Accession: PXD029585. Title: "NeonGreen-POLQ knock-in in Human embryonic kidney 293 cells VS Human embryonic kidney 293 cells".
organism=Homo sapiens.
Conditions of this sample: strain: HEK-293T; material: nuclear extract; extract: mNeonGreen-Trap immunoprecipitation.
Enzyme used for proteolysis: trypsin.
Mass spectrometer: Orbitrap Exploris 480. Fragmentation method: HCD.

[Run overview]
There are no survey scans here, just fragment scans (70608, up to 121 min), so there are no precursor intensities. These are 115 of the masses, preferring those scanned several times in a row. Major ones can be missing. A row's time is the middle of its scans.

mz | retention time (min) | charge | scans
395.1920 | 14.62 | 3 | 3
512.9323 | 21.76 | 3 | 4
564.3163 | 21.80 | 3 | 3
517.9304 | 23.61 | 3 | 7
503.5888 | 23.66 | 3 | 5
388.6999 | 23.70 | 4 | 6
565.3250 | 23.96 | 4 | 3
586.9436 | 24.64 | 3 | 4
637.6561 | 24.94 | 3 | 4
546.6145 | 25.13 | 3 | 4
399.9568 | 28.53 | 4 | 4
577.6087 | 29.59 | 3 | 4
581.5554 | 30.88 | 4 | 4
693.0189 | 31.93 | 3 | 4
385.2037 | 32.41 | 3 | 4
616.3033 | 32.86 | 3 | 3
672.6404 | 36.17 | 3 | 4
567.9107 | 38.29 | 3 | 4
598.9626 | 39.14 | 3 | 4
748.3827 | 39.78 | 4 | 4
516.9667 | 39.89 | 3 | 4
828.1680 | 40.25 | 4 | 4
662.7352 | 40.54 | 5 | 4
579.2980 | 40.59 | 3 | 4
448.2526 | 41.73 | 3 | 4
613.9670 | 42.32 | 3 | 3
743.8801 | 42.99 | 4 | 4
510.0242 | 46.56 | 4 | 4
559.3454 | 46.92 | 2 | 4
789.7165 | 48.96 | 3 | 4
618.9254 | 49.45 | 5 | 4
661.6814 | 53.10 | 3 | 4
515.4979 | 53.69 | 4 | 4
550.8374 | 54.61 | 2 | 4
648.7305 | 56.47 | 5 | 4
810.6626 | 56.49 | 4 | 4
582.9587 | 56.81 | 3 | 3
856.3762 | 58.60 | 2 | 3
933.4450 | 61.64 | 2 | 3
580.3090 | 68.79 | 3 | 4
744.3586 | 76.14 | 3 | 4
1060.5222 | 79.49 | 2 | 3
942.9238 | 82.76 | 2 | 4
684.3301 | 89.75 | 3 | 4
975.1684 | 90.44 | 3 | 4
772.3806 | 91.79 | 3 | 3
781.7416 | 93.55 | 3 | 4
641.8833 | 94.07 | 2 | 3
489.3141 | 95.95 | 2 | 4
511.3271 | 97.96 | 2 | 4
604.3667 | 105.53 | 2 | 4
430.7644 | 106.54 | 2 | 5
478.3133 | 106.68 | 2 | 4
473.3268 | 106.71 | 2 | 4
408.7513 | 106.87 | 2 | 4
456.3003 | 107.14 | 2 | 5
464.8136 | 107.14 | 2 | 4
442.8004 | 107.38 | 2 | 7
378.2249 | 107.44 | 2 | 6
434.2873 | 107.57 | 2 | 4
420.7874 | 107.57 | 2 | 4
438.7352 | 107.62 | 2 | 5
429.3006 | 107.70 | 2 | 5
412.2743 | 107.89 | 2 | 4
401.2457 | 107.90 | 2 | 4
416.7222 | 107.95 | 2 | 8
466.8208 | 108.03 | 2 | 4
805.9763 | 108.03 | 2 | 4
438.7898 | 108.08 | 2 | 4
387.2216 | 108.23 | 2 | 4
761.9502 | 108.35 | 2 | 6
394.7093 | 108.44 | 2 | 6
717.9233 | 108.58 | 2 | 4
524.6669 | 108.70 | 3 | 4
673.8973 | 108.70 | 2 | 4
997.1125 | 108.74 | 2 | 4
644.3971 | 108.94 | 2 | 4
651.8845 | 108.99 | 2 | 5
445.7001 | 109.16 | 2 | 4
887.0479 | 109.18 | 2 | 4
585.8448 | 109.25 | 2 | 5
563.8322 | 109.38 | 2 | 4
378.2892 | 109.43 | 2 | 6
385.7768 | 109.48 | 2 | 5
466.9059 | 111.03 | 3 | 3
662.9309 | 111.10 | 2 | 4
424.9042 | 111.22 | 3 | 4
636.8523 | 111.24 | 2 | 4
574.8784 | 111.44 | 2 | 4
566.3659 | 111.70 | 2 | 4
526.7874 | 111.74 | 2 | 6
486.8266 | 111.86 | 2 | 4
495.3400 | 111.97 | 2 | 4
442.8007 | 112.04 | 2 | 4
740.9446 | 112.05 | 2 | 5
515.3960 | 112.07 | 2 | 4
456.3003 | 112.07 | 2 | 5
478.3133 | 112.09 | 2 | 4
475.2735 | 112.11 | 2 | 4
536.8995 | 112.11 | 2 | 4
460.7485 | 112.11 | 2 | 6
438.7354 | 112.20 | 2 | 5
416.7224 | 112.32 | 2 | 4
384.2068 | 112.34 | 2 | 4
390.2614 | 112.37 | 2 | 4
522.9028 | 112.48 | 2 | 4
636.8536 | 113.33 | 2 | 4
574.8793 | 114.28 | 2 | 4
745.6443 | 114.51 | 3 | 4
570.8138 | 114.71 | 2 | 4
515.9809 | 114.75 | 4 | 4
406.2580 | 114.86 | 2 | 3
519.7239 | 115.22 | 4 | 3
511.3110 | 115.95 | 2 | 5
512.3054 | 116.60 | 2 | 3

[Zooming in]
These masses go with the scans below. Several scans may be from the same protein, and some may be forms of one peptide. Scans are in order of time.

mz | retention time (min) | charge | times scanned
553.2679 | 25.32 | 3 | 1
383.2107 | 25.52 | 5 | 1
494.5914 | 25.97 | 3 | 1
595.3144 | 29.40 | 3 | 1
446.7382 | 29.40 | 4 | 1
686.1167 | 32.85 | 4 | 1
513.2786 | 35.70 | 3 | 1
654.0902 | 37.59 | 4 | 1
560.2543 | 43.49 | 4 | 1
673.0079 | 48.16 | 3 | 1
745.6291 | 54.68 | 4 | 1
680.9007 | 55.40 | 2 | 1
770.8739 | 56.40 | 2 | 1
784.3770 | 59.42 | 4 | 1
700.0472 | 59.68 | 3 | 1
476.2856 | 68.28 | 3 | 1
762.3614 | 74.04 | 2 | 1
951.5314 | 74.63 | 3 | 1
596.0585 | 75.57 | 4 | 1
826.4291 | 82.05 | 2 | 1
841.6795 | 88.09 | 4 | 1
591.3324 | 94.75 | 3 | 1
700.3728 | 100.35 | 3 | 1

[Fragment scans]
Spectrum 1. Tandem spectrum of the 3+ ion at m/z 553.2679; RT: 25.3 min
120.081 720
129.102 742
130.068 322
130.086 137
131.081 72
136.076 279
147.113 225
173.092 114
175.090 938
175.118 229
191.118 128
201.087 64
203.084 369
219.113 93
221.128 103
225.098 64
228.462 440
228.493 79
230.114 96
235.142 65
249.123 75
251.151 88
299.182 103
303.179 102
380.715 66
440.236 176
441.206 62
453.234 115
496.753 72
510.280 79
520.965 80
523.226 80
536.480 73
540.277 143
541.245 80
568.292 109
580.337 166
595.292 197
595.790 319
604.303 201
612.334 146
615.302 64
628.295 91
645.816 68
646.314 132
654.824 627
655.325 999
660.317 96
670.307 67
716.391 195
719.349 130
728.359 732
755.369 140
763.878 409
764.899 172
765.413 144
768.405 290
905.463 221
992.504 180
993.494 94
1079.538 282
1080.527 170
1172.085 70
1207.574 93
Annotated peaks:
* 175.118 = y1
* 303.179 = y2
* 440.236 = y3
* 568.292 = y4
* 655.325 = y5
* 768.405 = y6
* 905.463 = y7
* 453.234 = y7++
* 992.504 = y8
* 496.753 = y8++
* 1079.538 = y9
* 540.277 = y9++
* 1207.574 = y10
* 604.303 = y10++
* 654.824 = y11++
* 728.359 = y12++
* 763.878 = y13++
* 203.084 = b2
* 595.292 = y10-H2O++
* 595.790 = y10-NH3++
* 645.816 = y11-H2O++
* 646.314 = y11-NH3++
* 719.349 = y12-H2O++
* 755.369 = y13-NH3++
* 175.090 = a2
* 191.118 = int AF-CO
* 219.113 = int AF
* 221.128 = int FT-CO
* 225.098 = int SH
* 230.114 = int TQ
* 249.123 = int FT
* 251.151 = int HL
* 120.081 = immonium F
Interpretation: MAFTQSSHLSQHQR, 99%
Source protein: Zinc finger protein 420 (ZNF420, Q8TAQ5)

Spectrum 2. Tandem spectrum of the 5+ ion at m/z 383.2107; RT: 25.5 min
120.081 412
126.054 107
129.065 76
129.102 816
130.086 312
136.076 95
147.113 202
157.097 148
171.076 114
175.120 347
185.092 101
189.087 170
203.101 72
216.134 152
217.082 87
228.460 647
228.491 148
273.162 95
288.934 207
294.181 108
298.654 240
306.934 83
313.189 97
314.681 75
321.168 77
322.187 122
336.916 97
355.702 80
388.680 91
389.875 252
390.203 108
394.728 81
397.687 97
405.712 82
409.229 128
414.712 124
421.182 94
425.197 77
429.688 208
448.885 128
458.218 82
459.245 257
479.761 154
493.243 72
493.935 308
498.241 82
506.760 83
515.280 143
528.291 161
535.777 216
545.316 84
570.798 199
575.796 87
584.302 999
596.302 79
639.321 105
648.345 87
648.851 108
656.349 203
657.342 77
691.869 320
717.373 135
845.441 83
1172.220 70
Annotated peaks:
* 147.113 = y1
* 717.373 = y5
* 845.441 = y6
* 479.761 = y7++
* 515.280 = y8++
* 528.291 = b5
* 656.349 = b6
* 129.102 = y1-H2O
* 130.086 = y1-NH3
* 414.712 = y6-NH3++
* 506.760 = y8-NH3++
* 570.798 = y9-NH3++
* 639.321 = b6-NH3
* 136.076 = immonium Y
Interpretation: QRVSGQVQALQNHYRK, 90%
Source protein: DNA-directed RNA polymerase, mitochondrial (POLRMT, O00411)

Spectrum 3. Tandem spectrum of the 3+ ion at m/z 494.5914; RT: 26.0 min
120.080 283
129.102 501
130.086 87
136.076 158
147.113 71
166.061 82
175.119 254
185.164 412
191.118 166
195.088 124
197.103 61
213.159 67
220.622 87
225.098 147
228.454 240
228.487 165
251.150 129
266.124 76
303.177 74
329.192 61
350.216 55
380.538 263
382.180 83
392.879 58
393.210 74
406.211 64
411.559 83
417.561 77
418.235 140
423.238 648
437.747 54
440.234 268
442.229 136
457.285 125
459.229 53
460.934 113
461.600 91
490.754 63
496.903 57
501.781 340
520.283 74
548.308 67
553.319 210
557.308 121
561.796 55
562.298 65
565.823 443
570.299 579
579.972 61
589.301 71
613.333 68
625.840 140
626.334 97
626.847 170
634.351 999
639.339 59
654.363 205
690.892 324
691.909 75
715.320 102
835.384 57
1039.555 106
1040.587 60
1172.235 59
Annotated peaks:
* 175.119 = y1
* 303.177 = y2
* 440.234 = y3
* 220.622 = y3++
* 553.319 = y4
* 654.363 = y5
* 1039.555 = y9
* 520.283 = y9++
* 392.879 = y10+++
* 715.320 = b7
* 191.118 = a2
* 120.080 = immonium F
* 393.210 = y10+++ isotope
Interpretation: AFSHGSQLTLHQR, 99%
Source protein: Zinc finger protein 420 (ZNF420, Q8TAQ5)

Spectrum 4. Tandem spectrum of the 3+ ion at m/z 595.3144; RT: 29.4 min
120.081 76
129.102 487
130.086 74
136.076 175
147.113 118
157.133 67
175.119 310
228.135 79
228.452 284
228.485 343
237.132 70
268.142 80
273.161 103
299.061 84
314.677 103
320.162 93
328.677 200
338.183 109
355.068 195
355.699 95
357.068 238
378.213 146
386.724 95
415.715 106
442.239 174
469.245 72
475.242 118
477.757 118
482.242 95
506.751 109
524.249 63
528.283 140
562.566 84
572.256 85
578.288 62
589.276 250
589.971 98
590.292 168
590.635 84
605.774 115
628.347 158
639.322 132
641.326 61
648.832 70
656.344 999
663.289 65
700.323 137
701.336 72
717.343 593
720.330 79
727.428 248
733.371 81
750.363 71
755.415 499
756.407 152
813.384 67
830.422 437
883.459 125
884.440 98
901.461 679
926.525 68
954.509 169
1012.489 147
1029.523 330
Relative to scan 2, this peptide measures about 128.10 Da lighter. The peaks in common include scan 2's b5 and b6. Moved by the same mass, divided by the ion's charge: scan 2's y5 to 589.276 (y4 here), y6 to 717.343 (y5 here), y7++ to 415.715 (y6++ here).
Annotated peaks:
* 175.119 = y1
* 338.183 = y2
* 475.242 = y3
* 589.276 = y4
* 717.343 = y5
* 830.422 = y6
* 415.715 = y6++
* 901.461 = y7
* 1029.523 = y8
* 528.283 = b5
* 656.344 = b6
* 328.677 = b6++
* 755.415 = b7
* 378.213 = b7++
* 883.459 = b8
* 442.239 = b8++
* 954.509 = b9
* 477.757 = b9++
* 572.256 = y4-NH3
* 700.323 = y5-NH3
* 884.440 = y7-NH3
* 1012.489 = y8-NH3
* 506.751 = y8-NH3++
* 648.832 = y11-NH3++
* 268.142 = b2-NH3
* 639.322 = b6-NH3
* 320.162 = b6-NH3++
* 469.245 = b9-NH3++
* 628.347 = a6
* 228.135 = int QV
* 136.076 = immonium Y
Interpretation: QRVSGQVQALQNHYR, 99%
Source protein: DNA-directed RNA polymerase, mitochondrial (POLRMT, O00411)

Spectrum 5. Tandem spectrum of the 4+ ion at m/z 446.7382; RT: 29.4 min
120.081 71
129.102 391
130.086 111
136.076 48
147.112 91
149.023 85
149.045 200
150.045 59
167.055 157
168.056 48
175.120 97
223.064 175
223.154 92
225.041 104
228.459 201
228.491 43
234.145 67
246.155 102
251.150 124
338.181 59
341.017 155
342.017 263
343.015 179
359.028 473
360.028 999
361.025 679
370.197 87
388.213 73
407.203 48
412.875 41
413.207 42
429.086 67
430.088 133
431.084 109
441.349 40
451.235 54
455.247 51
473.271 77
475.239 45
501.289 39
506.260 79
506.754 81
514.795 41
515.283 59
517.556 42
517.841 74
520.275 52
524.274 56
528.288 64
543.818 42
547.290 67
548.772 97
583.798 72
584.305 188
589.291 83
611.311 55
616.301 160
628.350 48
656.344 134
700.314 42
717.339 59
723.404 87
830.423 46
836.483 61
The same neutral mass as scan 4, in a different charge state and at about the same time. Recurring here: scan 4's b5, b6, y1, y2, y3, y5 and y6.
Annotated peaks:
* 175.120 = y1
* 338.181 = y2
* 475.239 = y3
* 589.291 = y4
* 717.339 = y5
* 830.423 = y6
* 451.235 = y7++
* 528.288 = b5
* 656.344 = b6
* 700.314 = y5-NH3
* 407.203 = y6-NH3++
* 506.754 = y8-NH3++
* 628.350 = a6
* 136.076 = immonium Y
Interpretation: QRVSGQVQALQNHYR, 90%
Source protein: DNA-directed RNA polymerase, mitochondrial (POLRMT, O00411)

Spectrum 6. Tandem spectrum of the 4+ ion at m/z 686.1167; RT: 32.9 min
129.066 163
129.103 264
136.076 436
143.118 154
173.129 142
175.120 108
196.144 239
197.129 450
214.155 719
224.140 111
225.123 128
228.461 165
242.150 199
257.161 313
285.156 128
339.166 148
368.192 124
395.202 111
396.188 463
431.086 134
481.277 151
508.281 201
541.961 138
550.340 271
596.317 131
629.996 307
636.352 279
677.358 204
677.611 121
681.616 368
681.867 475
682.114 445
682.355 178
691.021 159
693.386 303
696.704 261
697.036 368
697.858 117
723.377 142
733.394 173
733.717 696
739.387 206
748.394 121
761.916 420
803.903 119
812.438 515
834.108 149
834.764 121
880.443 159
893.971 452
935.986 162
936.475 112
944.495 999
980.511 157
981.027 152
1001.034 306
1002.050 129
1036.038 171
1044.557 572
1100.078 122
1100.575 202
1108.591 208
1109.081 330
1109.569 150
Annotated peaks:
* 550.340 = y9++
* 693.386 = y12++
* 761.916 = y13++
* 508.281 = y13+++
* 812.438 = y14++
* 541.961 = y14+++
* 893.971 = y15++
* 596.317 = y15+++
* 944.495 = y16++
* 629.996 = y16+++
* 1001.034 = y17++
* 1044.557 = y18++
* 696.704 = y18+++
* 1108.591 = y19++
* 739.387 = y19+++
* 834.108 = y23+++
* 242.150 = b2
* 129.103 = y1-H2O
* 935.986 = y16-NH3++
* 1036.038 = y18-NH3++
* 1100.078 = y19-NH3++
* 224.140 = b2-H2O
* 225.123 = b2-NH3
* 339.166 = b4-NH3
* 395.202 = b5-H2O
* 396.188 = b5-NH3
* 723.377 = b8-H2O
* 1100.575 = b11-H2O
* 214.155 = a2
* 681.616 = precursor-H2O++++
* 681.867 = precursor-NH3++++
* 285.156 = int IGGG
* 136.076 = immonium Y
* 682.114 = precursor-NH3++++ isotope
* 697.036 = y18+++ isotope
Interpretation: QIGGGIQSITYTHNGDISRKPNTRK, 90%
Source protein: DNA-directed RNA polymerase, mitochondrial (POLRMT, O00411)

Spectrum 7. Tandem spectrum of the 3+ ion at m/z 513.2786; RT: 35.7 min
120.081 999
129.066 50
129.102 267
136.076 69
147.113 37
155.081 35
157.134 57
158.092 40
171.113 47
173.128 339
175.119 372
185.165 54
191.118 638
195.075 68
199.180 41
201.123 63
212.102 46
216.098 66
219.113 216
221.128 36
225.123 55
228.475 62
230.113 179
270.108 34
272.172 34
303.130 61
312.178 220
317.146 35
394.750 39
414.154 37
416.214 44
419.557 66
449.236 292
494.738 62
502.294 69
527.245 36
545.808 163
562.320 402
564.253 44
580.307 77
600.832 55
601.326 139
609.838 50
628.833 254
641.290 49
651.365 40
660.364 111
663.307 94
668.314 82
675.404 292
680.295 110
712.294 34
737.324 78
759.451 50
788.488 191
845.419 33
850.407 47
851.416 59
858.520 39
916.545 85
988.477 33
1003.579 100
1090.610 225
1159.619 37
Annotated peaks:
* 175.119 = y1
* 312.178 = y2
* 449.236 = y3
* 225.123 = y3++
* 562.320 = y4
* 675.404 = y5
* 788.488 = y6
* 394.750 = y6++
* 916.545 = y7
* 1003.579 = y8
* 502.294 = y8++
* 1090.610 = y9
* 545.808 = y9++
* 609.838 = y10++
* 660.364 = y11++
* 219.113 = b2
* 158.092 = y1-NH3
* 600.832 = y10-H2O++
* 601.326 = y10-NH3++
* 845.419 = b8-H2O
* 191.118 = a2
* 212.102 = int TQ-H2O
* 216.098 = int QS
* 230.113 = int TQ
* 303.130 = int QSS
* 317.146 = int TQS
* 416.214 = int SSQL
* 120.081 = immonium F
Interpretation: AFTQSSQLILHHR, 99%
Source protein: Zinc finger protein 420 (ZNF420, Q8TAQ5)

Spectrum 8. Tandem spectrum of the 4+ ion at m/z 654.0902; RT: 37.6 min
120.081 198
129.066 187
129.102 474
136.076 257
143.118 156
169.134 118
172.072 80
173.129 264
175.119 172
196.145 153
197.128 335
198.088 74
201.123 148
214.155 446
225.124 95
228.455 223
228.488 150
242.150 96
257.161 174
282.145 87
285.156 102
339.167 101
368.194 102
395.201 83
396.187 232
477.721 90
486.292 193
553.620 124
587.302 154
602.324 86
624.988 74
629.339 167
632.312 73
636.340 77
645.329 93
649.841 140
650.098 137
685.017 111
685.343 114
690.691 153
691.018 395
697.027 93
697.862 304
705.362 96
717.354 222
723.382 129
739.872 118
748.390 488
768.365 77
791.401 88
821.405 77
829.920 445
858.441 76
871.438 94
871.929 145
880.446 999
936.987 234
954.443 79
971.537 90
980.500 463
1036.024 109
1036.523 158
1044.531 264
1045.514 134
Against scan 6, the neutral mass is about 128.11 Da lighter. Shared peaks include that scan's b2. Moved by the same mass, divided by the ion's charge: scan 6's y9++ to 486.292 (y8++ here), y12++ to 629.339 (y11++ here), y13++ to 697.862 (y12++ here), y14++ to 748.390 (y13++ here), y15++ to 829.920 (y14++ here).
Annotated peaks:
* 175.119 = y1
* 486.292 = y8++
* 629.339 = y11++
* 697.862 = y12++
* 748.390 = y13++
* 829.920 = y14++
* 553.620 = y14+++
* 880.446 = y15++
* 587.302 = y15+++
* 936.987 = y16++
* 624.988 = y16+++
* 980.500 = y17++
* 1044.531 = y18++
* 791.401 = y22+++
* 242.150 = b2
* 739.872 = y13-NH3++
* 821.405 = y14-NH3++
* 871.438 = y15-H2O++
* 871.929 = y15-NH3++
* 1036.024 = y18-NH3++
* 225.124 = b2-NH3
* 282.145 = b3-NH3
* 339.167 = b4-NH3
* 395.201 = b5-H2O
* 396.187 = b5-NH3
* 636.340 = b7-H2O
* 723.382 = b8-H2O
* 214.155 = a2
* 649.841 = precursor-NH3++++
* 172.072 = int NG
* 173.129 = int SI-CO
* 201.123 = int SI
* 285.156 = int IGGG
* 136.076 = immonium Y
* 650.098 = precursor-NH3++++ isotope
* 1036.523 = y18-NH3++ isotope
Interpretation: QIGGGIQSITYTHNGDISRKPNTR, 90%
Source protein: DNA-directed RNA polymerase, mitochondrial (POLRMT, O00411)

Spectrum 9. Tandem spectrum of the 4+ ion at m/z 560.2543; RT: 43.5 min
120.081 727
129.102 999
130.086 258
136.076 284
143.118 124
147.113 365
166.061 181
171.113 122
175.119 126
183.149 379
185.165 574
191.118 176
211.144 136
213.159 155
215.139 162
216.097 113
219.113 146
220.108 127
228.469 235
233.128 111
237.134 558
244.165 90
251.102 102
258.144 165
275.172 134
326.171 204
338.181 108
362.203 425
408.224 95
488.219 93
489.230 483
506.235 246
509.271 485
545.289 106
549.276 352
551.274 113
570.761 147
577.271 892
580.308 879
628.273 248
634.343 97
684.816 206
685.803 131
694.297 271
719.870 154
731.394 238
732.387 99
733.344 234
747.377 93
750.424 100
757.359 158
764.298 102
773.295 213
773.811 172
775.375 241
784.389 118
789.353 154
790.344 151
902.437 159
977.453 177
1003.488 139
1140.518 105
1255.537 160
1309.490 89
Annotated peaks: none made
Interpretation: unidentified
Part of the spectrum fits: RDFSAPTLEDHFNK (3+, m/z 559.61): y1 147.113, y3 408.224, b4 506.235, b5 577.271, b7 775.375, y6 789.353, y7 902.437, y8 1003.488

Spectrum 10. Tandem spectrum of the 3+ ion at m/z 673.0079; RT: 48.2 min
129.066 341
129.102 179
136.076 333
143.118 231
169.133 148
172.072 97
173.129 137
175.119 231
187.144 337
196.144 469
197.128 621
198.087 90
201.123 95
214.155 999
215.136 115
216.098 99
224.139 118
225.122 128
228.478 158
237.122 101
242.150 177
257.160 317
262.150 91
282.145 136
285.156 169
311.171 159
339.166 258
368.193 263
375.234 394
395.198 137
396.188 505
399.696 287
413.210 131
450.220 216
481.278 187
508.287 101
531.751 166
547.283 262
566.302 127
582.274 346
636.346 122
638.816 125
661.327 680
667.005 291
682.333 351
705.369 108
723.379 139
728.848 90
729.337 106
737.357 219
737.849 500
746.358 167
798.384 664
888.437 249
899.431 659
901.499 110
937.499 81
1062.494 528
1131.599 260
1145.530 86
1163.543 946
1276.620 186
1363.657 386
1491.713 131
Compared with scan 8, the neutral mass is about 596.33 Da lighter. Shared peaks include that scan's b2 and y1. Moved by the same mass, divided by the ion's charge: scan 8's y12++ to 399.696 (y7++ here), y13++ to 450.220 (y8++ here), y14++ to 531.751 (y9++ here), y15++ to 582.274 (y10++ here), y16++ to 638.816 (y11++ here).
Annotated peaks:
* 175.119 = y1
* 262.150 = y2
* 375.234 = y3
* 547.283 = y5
* 661.327 = y6
* 798.384 = y7
* 399.696 = y7++
* 899.431 = y8
* 450.220 = y8++
* 1062.494 = y9
* 531.751 = y9++
* 1163.543 = y10
* 582.274 = y10++
* 1276.620 = y11
* 638.816 = y11++
* 1363.657 = y12
* 682.333 = y12++
* 1491.713 = y13
* 746.358 = y13++
* 888.437 = y17++
* 242.150 = b2
* 413.210 = b5
* 237.122 = y4-NH3++
* 1145.530 = y10-H2O
* 737.357 = y13-H2O++
* 737.849 = y13-NH3++
* 224.139 = b2-H2O
* 225.122 = b2-NH3
* 282.145 = b3-NH3
* 339.166 = b4-NH3
* 396.188 = b5-NH3
* 508.287 = b6-H2O
* 636.346 = b7-H2O
* 723.379 = b8-H2O
* 214.155 = a2
* 667.005 = precursor-H2O+++
* 172.072 = int NG
* 173.129 = int SI-CO
* 198.087 = int QS-H2O
* 201.123 = int SI
* 216.098 = int QS
* 285.156 = int IGGG
* 136.076 = immonium Y
Interpretation: QIGGGIQSITYTHNGDISR, 99%
Source protein: DNA-directed RNA polymerase, mitochondrial (POLRMT, O00411)

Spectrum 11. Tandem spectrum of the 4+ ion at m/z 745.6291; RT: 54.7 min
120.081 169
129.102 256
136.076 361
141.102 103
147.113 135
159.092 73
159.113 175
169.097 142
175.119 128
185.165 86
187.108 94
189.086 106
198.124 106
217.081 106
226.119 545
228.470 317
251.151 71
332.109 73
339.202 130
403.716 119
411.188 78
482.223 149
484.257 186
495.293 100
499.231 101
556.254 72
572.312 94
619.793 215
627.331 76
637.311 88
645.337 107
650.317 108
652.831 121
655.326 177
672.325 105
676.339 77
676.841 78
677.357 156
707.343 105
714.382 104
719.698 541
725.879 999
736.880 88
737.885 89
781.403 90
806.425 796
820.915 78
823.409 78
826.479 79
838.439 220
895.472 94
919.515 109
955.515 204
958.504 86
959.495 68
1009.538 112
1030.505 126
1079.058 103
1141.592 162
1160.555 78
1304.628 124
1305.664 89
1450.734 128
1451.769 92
Annotated peaks:
* 175.119 = y1
* 572.312 = y6
* 806.425 = y8
* 403.716 = y8++
* 919.515 = y9
* 677.357 = y13++
* 1450.734 = y14
* 725.879 = y14++
* 484.257 = y14+++
* 838.439 = y16++
* 1030.505 = y20++
* 1079.058 = y21++
* 719.698 = y21+++
* 499.231 = b5
* 556.254 = b6
* 655.326 = b7
* 823.409 = b9
* 1304.628 = b14
* 781.403 = y15-NH3++
* 637.311 = b7-H2O
* 627.331 = a7
* 141.102 = int PA-CO
* 169.097 = int PA
* 189.086 = int SE-CO
* 198.124 = int PQ-CO
* 217.081 = int SE
* 226.119 = int PQ
* 251.151 = int HL
* 339.202 = int PQL
* 411.188 = int PPSE
* 482.223 = int PPSEA
* 495.293 = int PQLGV
* 645.337 = int PPEAHL
Interpretation: GCPQLGVPAPPSEAPQPPEAHLPHSAAPAR, 90%
Source protein: DNA-directed RNA polymerase, mitochondrial (POLRMT, O00411)

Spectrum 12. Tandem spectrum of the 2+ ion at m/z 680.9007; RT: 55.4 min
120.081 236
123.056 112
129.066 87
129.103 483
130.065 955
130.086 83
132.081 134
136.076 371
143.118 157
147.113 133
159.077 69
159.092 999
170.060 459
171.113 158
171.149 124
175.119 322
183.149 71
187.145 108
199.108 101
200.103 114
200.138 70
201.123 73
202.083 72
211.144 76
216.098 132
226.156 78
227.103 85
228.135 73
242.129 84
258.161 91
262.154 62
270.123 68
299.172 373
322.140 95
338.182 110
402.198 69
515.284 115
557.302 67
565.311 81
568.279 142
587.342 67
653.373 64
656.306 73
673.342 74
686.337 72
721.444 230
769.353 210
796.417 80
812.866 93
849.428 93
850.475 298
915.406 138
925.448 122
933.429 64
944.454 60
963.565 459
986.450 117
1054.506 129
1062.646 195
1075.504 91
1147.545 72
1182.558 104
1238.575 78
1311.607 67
Annotated peaks:
* 147.113 = y1
* 721.444 = y6
* 850.475 = y7
* 963.565 = y8
* 1062.646 = y9
* 171.113 = b2
* 299.172 = b3
* 129.103 = y1-H2O
* 130.086 = y1-NH3
* 587.342 = y10-NH3++
* 143.118 = a2
* 120.081 = immonium F
Interpretation: VAQVLEGFITRK, 99%
Source protein: DNA-directed RNA polymerase, mitochondrial (POLRMT, O00411)

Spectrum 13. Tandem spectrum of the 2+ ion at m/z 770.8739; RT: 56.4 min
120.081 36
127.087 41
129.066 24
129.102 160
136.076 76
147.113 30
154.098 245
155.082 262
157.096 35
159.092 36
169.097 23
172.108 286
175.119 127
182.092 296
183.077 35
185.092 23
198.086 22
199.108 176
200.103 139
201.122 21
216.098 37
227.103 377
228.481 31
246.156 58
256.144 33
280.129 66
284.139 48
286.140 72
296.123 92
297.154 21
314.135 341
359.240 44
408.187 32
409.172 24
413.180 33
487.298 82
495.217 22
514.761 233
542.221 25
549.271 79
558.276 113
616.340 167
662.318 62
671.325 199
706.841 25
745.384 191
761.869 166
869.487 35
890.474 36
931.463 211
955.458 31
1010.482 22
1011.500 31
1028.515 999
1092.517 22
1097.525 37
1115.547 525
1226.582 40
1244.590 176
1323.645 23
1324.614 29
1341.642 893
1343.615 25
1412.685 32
Annotated peaks:
* 175.119 = y1
* 246.156 = y2
* 359.240 = y3
* 487.298 = y4
* 616.340 = y5
* 745.384 = y6
* 931.463 = y7
* 1028.515 = y8
* 514.761 = y8++
* 1115.547 = y9
* 558.276 = y9++
* 1244.590 = y10
* 1341.642 = y11
* 671.325 = y11++
* 1412.685 = y12
* 706.841 = y12++
* 200.103 = b2
* 297.154 = b3
* 549.271 = y9-H2O++
* 1226.582 = y10-H2O
* 1324.614 = y11-NH3
* 662.318 = y11-H2O++
* 182.092 = b2-H2O
* 183.077 = b2-NH3
* 280.129 = b3-NH3
* 408.187 = b4-H2O
* 409.172 = b4-NH3
* 495.217 = b5-H2O
* 172.108 = a2
* 761.869 = precursor-H2O++
* 157.096 = int SP-CO
* 169.097 = int AP
* 185.092 = int SP
* 199.108 = int PE-CO
* 227.103 = int PE
* 256.144 = int PW-CO
* 284.139 = int PW
* 296.123 = int PES-H2O
* 314.135 = int PES
* 413.180 = int PWE
* 542.221 = int PWEE
* 159.092 = immonium W
Interpretation: QAPESPWEEQLAR, 99%
Source protein: DNA-directed RNA polymerase, mitochondrial (POLRMT, O00411)

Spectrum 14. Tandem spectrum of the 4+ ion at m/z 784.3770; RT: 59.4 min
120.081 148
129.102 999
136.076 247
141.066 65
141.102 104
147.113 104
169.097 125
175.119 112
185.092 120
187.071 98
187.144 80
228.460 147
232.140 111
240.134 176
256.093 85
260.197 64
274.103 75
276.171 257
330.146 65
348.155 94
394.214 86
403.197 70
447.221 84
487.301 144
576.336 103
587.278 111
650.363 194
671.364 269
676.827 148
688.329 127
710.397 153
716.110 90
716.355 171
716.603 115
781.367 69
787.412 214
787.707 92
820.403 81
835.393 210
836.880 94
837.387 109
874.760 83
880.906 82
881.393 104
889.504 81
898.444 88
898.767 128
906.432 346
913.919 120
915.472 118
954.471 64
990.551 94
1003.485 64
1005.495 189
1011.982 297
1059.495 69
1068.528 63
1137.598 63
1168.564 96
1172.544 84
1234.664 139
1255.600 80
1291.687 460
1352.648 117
Annotated peaks:
* 175.119 = y1
* 232.140 = y2
* 487.301 = y5
* 650.363 = y6
* 787.412 = y7
* 394.214 = y7++
* 915.472 = y8
* 781.367 = y15++
* 913.919 = y17++
* 1011.982 = y19++
* 1068.528 = y20++
* 820.403 = y23+++
* 874.760 = y24+++
* 898.444 = y25+++
* 954.471 = y27+++
* 274.103 = b3
* 836.880 = y16-NH3++
* 141.066 = b2-H2O
* 256.093 = b3-H2O
* 240.134 = int PAA
* 403.197 = int PAAY
* 136.076 = immonium Y
* 837.387 = y16-NH3++ isotope
Interpretation: ASDPAAYVSHLPVHQDGSCNGLQHYAALGR, 90%
Source protein: DNA-directed RNA polymerase, mitochondrial (POLRMT, O00411)
Further peaks fit a co-eluting peptide: ITPSYVAFTPEGER (2+, m/z 783.89): y5 587.278, y6 688.329, y7 835.393, y8 906.432, y9 1005.495, y10 1168.564, y11 1255.600, y12 1352.648

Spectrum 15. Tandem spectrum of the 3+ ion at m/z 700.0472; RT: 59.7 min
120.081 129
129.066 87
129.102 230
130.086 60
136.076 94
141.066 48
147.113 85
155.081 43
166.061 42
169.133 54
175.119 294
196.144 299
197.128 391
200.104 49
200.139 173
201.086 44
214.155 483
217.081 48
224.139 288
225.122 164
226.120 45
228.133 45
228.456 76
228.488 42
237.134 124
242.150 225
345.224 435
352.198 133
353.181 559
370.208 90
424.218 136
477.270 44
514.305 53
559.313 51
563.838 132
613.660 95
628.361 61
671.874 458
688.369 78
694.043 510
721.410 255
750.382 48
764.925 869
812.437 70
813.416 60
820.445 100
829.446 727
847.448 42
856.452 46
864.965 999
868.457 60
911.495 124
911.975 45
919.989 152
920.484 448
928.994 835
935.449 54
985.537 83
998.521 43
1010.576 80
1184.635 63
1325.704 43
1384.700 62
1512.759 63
Annotated peaks:
* 175.119 = y1
* 345.224 = y3
* 514.305 = y9++
* 563.838 = y10++
* 628.361 = y11++
* 671.874 = y12++
* 721.410 = y13++
* 764.925 = y14++
* 829.446 = y15++
* 864.965 = y16++
* 928.994 = y17++
* 985.537 = y18++
* 242.150 = b2
* 370.208 = b3
* 812.437 = y7-NH3
* 1010.576 = y9-NH3
* 1325.704 = y12-NH3
* 820.445 = y15-H2O++
* 856.452 = y16-NH3++
* 919.989 = y17-H2O++
* 920.484 = y17-NH3++
* 224.139 = b2-H2O
* 225.122 = b2-NH3
* 352.198 = b3-H2O
* 353.181 = b3-NH3
* 424.218 = b4-NH3
* 868.457 = b16-H2O++
* 214.155 = a2
* 694.043 = precursor-H2O+++
* 200.104 = int QA
* 201.086 = int AE
* 217.081 = int ES
Interpretation: QLQAESVSEVVVNRVDVAR, 99%
Source protein: DNA-directed RNA polymerase, mitochondrial (POLRMT, O00411)

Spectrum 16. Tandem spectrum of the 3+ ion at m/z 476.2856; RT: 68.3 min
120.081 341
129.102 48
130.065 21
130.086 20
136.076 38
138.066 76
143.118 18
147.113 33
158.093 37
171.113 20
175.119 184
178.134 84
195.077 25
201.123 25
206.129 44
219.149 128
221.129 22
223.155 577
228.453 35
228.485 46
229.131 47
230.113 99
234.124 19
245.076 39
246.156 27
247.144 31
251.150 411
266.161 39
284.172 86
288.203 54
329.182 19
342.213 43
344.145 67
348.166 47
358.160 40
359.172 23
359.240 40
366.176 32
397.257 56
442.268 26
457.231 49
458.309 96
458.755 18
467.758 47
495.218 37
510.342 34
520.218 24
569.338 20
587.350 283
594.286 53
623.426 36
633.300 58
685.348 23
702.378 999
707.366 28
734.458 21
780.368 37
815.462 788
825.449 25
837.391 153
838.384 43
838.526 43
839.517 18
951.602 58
Annotated peaks:
* 147.113 = y1
* 284.172 = y2
* 397.257 = y3
* 510.342 = y4
* 623.426 = y5
* 951.602 = y8
* 247.144 = b2
* 129.102 = y1-H2O
* 130.086 = y1-NH3
* 266.161 = y2-H2O
* 734.458 = y6-NH3
* 229.131 = b2-H2O
* 219.149 = a2
* 120.081 = immonium F
Interpretation: VFTQLSQLILHK, 99%
Source protein: Zinc finger protein 420 (ZNF420, Q8TAQ5)

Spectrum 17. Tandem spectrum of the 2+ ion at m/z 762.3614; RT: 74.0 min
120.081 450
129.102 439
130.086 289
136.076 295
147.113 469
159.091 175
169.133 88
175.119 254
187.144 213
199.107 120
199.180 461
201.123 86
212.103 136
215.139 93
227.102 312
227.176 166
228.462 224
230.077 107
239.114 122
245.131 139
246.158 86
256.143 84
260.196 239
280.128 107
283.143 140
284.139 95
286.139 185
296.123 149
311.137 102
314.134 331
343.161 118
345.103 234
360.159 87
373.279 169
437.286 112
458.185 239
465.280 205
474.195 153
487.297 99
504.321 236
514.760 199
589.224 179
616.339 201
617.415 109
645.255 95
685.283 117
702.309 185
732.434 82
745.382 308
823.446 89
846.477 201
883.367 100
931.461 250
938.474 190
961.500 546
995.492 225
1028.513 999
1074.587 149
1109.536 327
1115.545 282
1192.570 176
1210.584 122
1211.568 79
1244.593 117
Against scan 13, this peptide measures about 17.03 Da lighter. Shared peaks include that scan's y4, y5, y6, y7, y8, y8++, y9 and y10. Moved by the same mass: scan 13's b3 to 280.128.
Annotated peaks:
* 175.119 = y1
* 246.158 = y2
* 487.297 = y4
* 616.339 = y5
* 745.382 = y6
* 931.461 = y7
* 1028.513 = y8
* 514.760 = y8++
* 1115.545 = y9
* 1244.593 = y10
* 280.128 = b3
* 296.123 = int PES-H2O
* 314.134 = int PES
* 159.091 = immonium W
Interpretation: (pyro)-QAPESPWEEQLAR, 99%
Source protein: DNA-directed RNA polymerase, mitochondrial (POLRMT, O00411)

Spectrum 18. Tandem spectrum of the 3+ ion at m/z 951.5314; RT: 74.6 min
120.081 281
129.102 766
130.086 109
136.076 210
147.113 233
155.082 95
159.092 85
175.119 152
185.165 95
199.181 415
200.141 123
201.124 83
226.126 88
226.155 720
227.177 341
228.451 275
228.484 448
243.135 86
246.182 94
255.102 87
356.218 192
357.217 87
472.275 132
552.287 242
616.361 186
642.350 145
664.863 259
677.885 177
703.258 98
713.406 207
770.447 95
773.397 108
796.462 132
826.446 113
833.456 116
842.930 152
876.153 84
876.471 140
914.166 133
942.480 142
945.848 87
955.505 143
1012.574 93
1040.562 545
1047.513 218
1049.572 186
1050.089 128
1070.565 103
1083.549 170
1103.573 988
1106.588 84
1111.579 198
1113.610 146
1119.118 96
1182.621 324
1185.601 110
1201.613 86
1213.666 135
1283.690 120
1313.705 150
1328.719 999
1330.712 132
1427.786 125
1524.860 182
Annotated peaks:
* 147.113 = y1
* 246.182 = y2
* 616.361 = y5
* 1103.573 = y10
* 552.287 = y10++
* 1328.719 = y12
* 664.863 = y12++
* 1427.786 = y13
* 1049.572 = y19++
* 1213.666 = y22++
* 1313.705 = y24++
* 227.177 = b2
* 356.218 = b3
* 642.350 = b6
* 1012.574 = b9
* 1113.610 = b10
* 677.885 = b12++
* 713.406 = b13++
* 1524.860 = b14
* 1119.118 = b21++
* 129.102 = y1-H2O
* 130.086 = y1-NH3
* 357.217 = y3-NH3
* 243.135 = y4-H2O++
* 1040.562 = y19-H2O++
* 199.181 = a2
* 945.848 = precursor-NH3+++
* 155.082 = int PG
* 226.155 = int PK
* 472.275 = int LKET
* 120.081 = immonium F
Interpretation: ILEASQLKETLQAVPKPGAFDLEQVK, 99%
Source protein: DNA-directed RNA polymerase, mitochondrial (POLRMT, O00411)

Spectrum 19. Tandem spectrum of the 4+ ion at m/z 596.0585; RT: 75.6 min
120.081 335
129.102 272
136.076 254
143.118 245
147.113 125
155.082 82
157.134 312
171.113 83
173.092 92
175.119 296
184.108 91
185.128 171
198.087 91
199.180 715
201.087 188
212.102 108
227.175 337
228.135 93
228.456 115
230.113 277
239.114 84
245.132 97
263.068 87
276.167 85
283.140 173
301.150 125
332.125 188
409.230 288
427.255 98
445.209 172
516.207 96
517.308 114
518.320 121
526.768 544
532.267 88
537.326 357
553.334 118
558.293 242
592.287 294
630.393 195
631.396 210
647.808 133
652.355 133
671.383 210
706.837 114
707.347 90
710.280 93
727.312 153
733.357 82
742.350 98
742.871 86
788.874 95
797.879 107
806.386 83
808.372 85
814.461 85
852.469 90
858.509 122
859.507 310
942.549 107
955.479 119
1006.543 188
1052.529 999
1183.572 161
Annotated peaks:
* 175.119 = y1
* 409.230 = y3
* 537.326 = y4
* 652.355 = y5
* 852.469 = y7
* 955.479 = y8
* 1052.529 = y9
* 526.768 = y9++
* 1183.572 = y10
* 592.287 = y10++
* 706.837 = y12++
* 806.386 = y14++
* 227.175 = b2
* 427.255 = b4
* 558.293 = b5
* 671.383 = b6
* 647.808 = y11-NH3++
* 733.357 = y13-H2O++
* 797.879 = y14-NH3++
* 199.180 = a2
* 155.082 = int AT-H2O
* 157.134 = int LA-CO
* 173.092 = int AT
* 185.128 = int LA
* 201.087 = int AE
* 212.102 = int TQ-H2O
* 228.135 = int VQ
* 230.113 = int TQ
* 245.132 = int ML
* 283.140 = int QAT-H2O
* 301.150 = int QAT
* 332.125 = int AEM
* 445.209 = int LAEM
Interpretation: LLAEMLVQATQMPCSLDKPHR, 99%
Source protein: DNA-directed RNA polymerase, mitochondrial (POLRMT, O00411)

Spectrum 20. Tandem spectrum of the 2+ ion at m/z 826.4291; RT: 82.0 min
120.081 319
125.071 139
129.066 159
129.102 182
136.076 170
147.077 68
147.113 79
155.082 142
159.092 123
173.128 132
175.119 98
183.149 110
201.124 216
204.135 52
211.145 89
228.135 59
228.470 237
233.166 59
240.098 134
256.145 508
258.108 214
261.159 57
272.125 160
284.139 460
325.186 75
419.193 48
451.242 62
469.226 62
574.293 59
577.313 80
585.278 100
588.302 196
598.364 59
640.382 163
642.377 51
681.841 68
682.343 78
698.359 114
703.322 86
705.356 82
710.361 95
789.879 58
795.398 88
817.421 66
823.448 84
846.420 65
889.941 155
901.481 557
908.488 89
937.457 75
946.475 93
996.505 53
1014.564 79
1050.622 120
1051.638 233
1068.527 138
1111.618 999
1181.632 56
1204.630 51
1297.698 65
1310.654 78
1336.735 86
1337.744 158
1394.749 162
Annotated peaks:
* 147.113 = y1
* 204.135 = y2
* 705.356 = y6
* 901.481 = y8
* 451.242 = y8++
* 1014.564 = y9
* 1111.618 = y10
* 1297.698 = y11
* 1394.749 = y12
* 258.108 = b2
* 129.102 = y1-H2O
* 240.098 = b2-H2O
* 817.421 = precursor-H2O++
* 325.186 = int PVQ
* 159.092 = immonium W
Interpretation: EQPWPLPVQMELGK, 99%
Source protein: DNA-directed RNA polymerase, mitochondrial (POLRMT, O00411)

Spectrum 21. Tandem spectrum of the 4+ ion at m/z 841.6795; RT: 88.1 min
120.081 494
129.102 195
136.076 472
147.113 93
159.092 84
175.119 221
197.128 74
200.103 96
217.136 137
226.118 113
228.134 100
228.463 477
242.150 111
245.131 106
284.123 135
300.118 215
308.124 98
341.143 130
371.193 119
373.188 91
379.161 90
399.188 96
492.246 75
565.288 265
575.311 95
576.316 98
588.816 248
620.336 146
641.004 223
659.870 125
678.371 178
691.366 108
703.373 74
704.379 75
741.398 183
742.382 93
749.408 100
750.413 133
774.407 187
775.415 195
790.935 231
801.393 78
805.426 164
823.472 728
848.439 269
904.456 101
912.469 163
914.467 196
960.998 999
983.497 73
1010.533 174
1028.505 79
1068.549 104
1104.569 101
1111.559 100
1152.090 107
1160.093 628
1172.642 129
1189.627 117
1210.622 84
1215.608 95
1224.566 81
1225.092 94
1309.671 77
Annotated peaks:
* 175.119 = y1
* 659.870 = y12++
* 741.398 = y13++
* 790.935 = y14++
* 848.439 = y15++
* 912.469 = y16++
* 960.998 = y17++
* 641.004 = y17+++
* 1010.533 = y18++
* 1111.559 = y20++
* 1160.093 = y21++
* 914.467 = b10
* 1215.608 = y22-H2O++
* 284.123 = b3-H2O
* 341.143 = b4-H2O
* 197.128 = int VP
* 200.103 = int AQ
* 226.118 = int PQ
* 228.134 = int NL
* 242.150 = int VAA
* 300.118 = int PSD
* 308.124 = int YSG
* 399.188 = int PSDV
* 120.081 = immonium F
* 136.076 = immonium Y
Interpretation: DSVGAASVNLEPSDVPQDVYSGVAAQVEVFRR as its M+2 isotope, 90%
Source protein: DNA-directed RNA polymerase, mitochondrial (POLRMT, O00411)

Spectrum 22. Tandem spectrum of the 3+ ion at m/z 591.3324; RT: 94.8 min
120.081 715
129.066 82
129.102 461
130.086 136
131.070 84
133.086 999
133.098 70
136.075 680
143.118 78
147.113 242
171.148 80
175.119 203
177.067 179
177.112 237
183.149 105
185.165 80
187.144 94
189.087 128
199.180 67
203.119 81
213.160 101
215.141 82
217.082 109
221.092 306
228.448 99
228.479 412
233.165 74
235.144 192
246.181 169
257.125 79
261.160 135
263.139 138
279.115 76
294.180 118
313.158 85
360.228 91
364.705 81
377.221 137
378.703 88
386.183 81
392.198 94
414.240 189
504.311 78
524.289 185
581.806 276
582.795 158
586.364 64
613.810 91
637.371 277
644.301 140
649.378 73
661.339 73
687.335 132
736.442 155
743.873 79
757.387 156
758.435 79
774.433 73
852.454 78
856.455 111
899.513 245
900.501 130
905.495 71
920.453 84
Annotated peaks:
* 147.113 = y1
* 246.181 = y2
* 377.221 = y3
* 524.289 = y4
* 637.371 = y5
* 736.442 = y6
* 899.513 = y7
* 758.435 = y12++
* 257.125 = b3
* 661.339 = b6
* 129.102 = y1-H2O
* 130.086 = y1-NH3
* 386.183 = b4-H2O
* 644.301 = b6-NH3
* 757.387 = b7-NH3
* 378.703 = b7-H2O++
* 856.455 = b8-NH3
* 360.228 = int VLF
* 392.198 = int LFM
* 120.081 = immonium F
* 136.075 = immonium Y
Interpretation: QGAFKELVYVLFMVK, 99%
Source protein: DNA-directed RNA polymerase, mitochondrial (POLRMT, O00411)

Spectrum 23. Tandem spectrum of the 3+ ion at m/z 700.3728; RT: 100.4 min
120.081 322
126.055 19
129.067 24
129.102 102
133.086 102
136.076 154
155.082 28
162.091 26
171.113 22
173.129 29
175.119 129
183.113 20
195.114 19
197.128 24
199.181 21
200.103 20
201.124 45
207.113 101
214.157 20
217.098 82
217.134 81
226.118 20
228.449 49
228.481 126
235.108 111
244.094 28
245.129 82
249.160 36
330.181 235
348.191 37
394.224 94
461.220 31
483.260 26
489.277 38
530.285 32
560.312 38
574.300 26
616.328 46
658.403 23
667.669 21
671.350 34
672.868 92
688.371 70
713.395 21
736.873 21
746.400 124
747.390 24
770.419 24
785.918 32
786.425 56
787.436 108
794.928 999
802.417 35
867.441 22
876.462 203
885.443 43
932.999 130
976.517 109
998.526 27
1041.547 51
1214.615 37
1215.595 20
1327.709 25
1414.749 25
Annotated peaks:
* 175.119 = y1
* 658.403 = y5
* 787.436 = y6
* 394.224 = y6++
* 616.328 = y10++
* 672.868 = y11++
* 746.400 = y12++
* 794.928 = y13++
* 876.462 = y14++
* 932.999 = y15++
* 976.517 = y16++
* 235.108 = b2
* 348.191 = b3
* 770.419 = y6-NH3
* 885.443 = y7-NH3
* 998.526 = y8-NH3
* 1214.615 = y10-NH3
* 1327.709 = y11-NH3
* 785.918 = y13-H2O++
* 786.425 = y13-NH3++
* 217.098 = b2-H2O
* 330.181 = b3-H2O
* 207.113 = a2
* 173.129 = int SL-CO
* 183.113 = int SL-H2O
* 201.124 = int SL
* 217.134 = int PF-CO
* 245.129 = int PF
* 461.220 = int PFLC
* 120.081 = immonium F
* 136.076 = immonium Y
Interpretation: FSLYPFLCLLDEREVVR, 99%
Source protein: DNA-directed RNA polymerase, mitochondrial (POLRMT, O00411)

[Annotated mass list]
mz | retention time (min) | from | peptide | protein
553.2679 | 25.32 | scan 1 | MAFTQSSHLSQHQR | ZNF420
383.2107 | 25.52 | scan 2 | QRVSGQVQALQNHYRK | POLRMT
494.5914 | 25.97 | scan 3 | AFSHGSQLTLHQR | ZNF420
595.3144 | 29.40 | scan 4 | QRVSGQVQALQNHYR | POLRMT
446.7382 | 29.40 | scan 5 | QRVSGQVQALQNHYR | POLRMT
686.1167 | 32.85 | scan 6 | QIGGGIQSITYTHNGDISRKPNTRK | POLRMT
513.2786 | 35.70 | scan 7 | AFTQSSQLILHHR | ZNF420
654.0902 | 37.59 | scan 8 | QIGGGIQSITYTHNGDISRKPNTR | POLRMT
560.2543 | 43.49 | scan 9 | unknown | -
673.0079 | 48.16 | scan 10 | QIGGGIQSITYTHNGDISR | POLRMT
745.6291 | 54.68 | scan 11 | GCPQLGVPAPPSEAPQPPEAHLPHSAAPAR | POLRMT
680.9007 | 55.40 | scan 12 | VAQVLEGFITRK | POLRMT
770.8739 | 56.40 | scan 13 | QAPESPWEEQLAR | POLRMT
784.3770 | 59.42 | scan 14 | ASDPAAYVSHLPVHQDGSCNGLQHYAALGR | POLRMT
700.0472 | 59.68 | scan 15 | QLQAESVSEVVVNRVDVAR | POLRMT
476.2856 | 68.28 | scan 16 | VFTQLSQLILHK | ZNF420
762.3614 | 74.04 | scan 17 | (pyro)-QAPESPWEEQLAR | POLRMT
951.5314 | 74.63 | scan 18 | ILEASQLKETLQAVPKPGAFDLEQVK | POLRMT
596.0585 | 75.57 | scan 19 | LLAEMLVQATQMPCSLDKPHR | POLRMT
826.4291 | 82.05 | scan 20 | EQPWPLPVQMELGK | POLRMT
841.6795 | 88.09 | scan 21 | DSVGAASVNLEPSDVPQDVYSGVAAQVEVFRR as its M+2 isotope | POLRMT
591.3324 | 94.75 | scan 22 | QGAFKELVYVLFMVK | POLRMT
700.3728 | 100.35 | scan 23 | FSLYPFLCLLDEREVVR | POLRMT

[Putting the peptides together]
- Scans 1, 3, 7 and 16: 4 peptides of Zinc finger protein 420 (ZNF420, Q8TAQ5). These scans cover residues 203-215, 287-298, 510-523 and 595-607 of its 688 residues.
- Scans 2, 4, 5, 6, 8, 10, 11, 12, 13, 14, 15, 17, 18, 19, 20, 21, 22 and 23: 16 peptides of DNA-directed RNA polymerase, mitochondrial (POLRMT, O00411). These scans cover residues 72-90, 181-193, 274-288, 465-481, 517-532, 564-598, 725-754, 907-968, 977-988, 1090-1114 and 1198-1223 of its 1230 residues.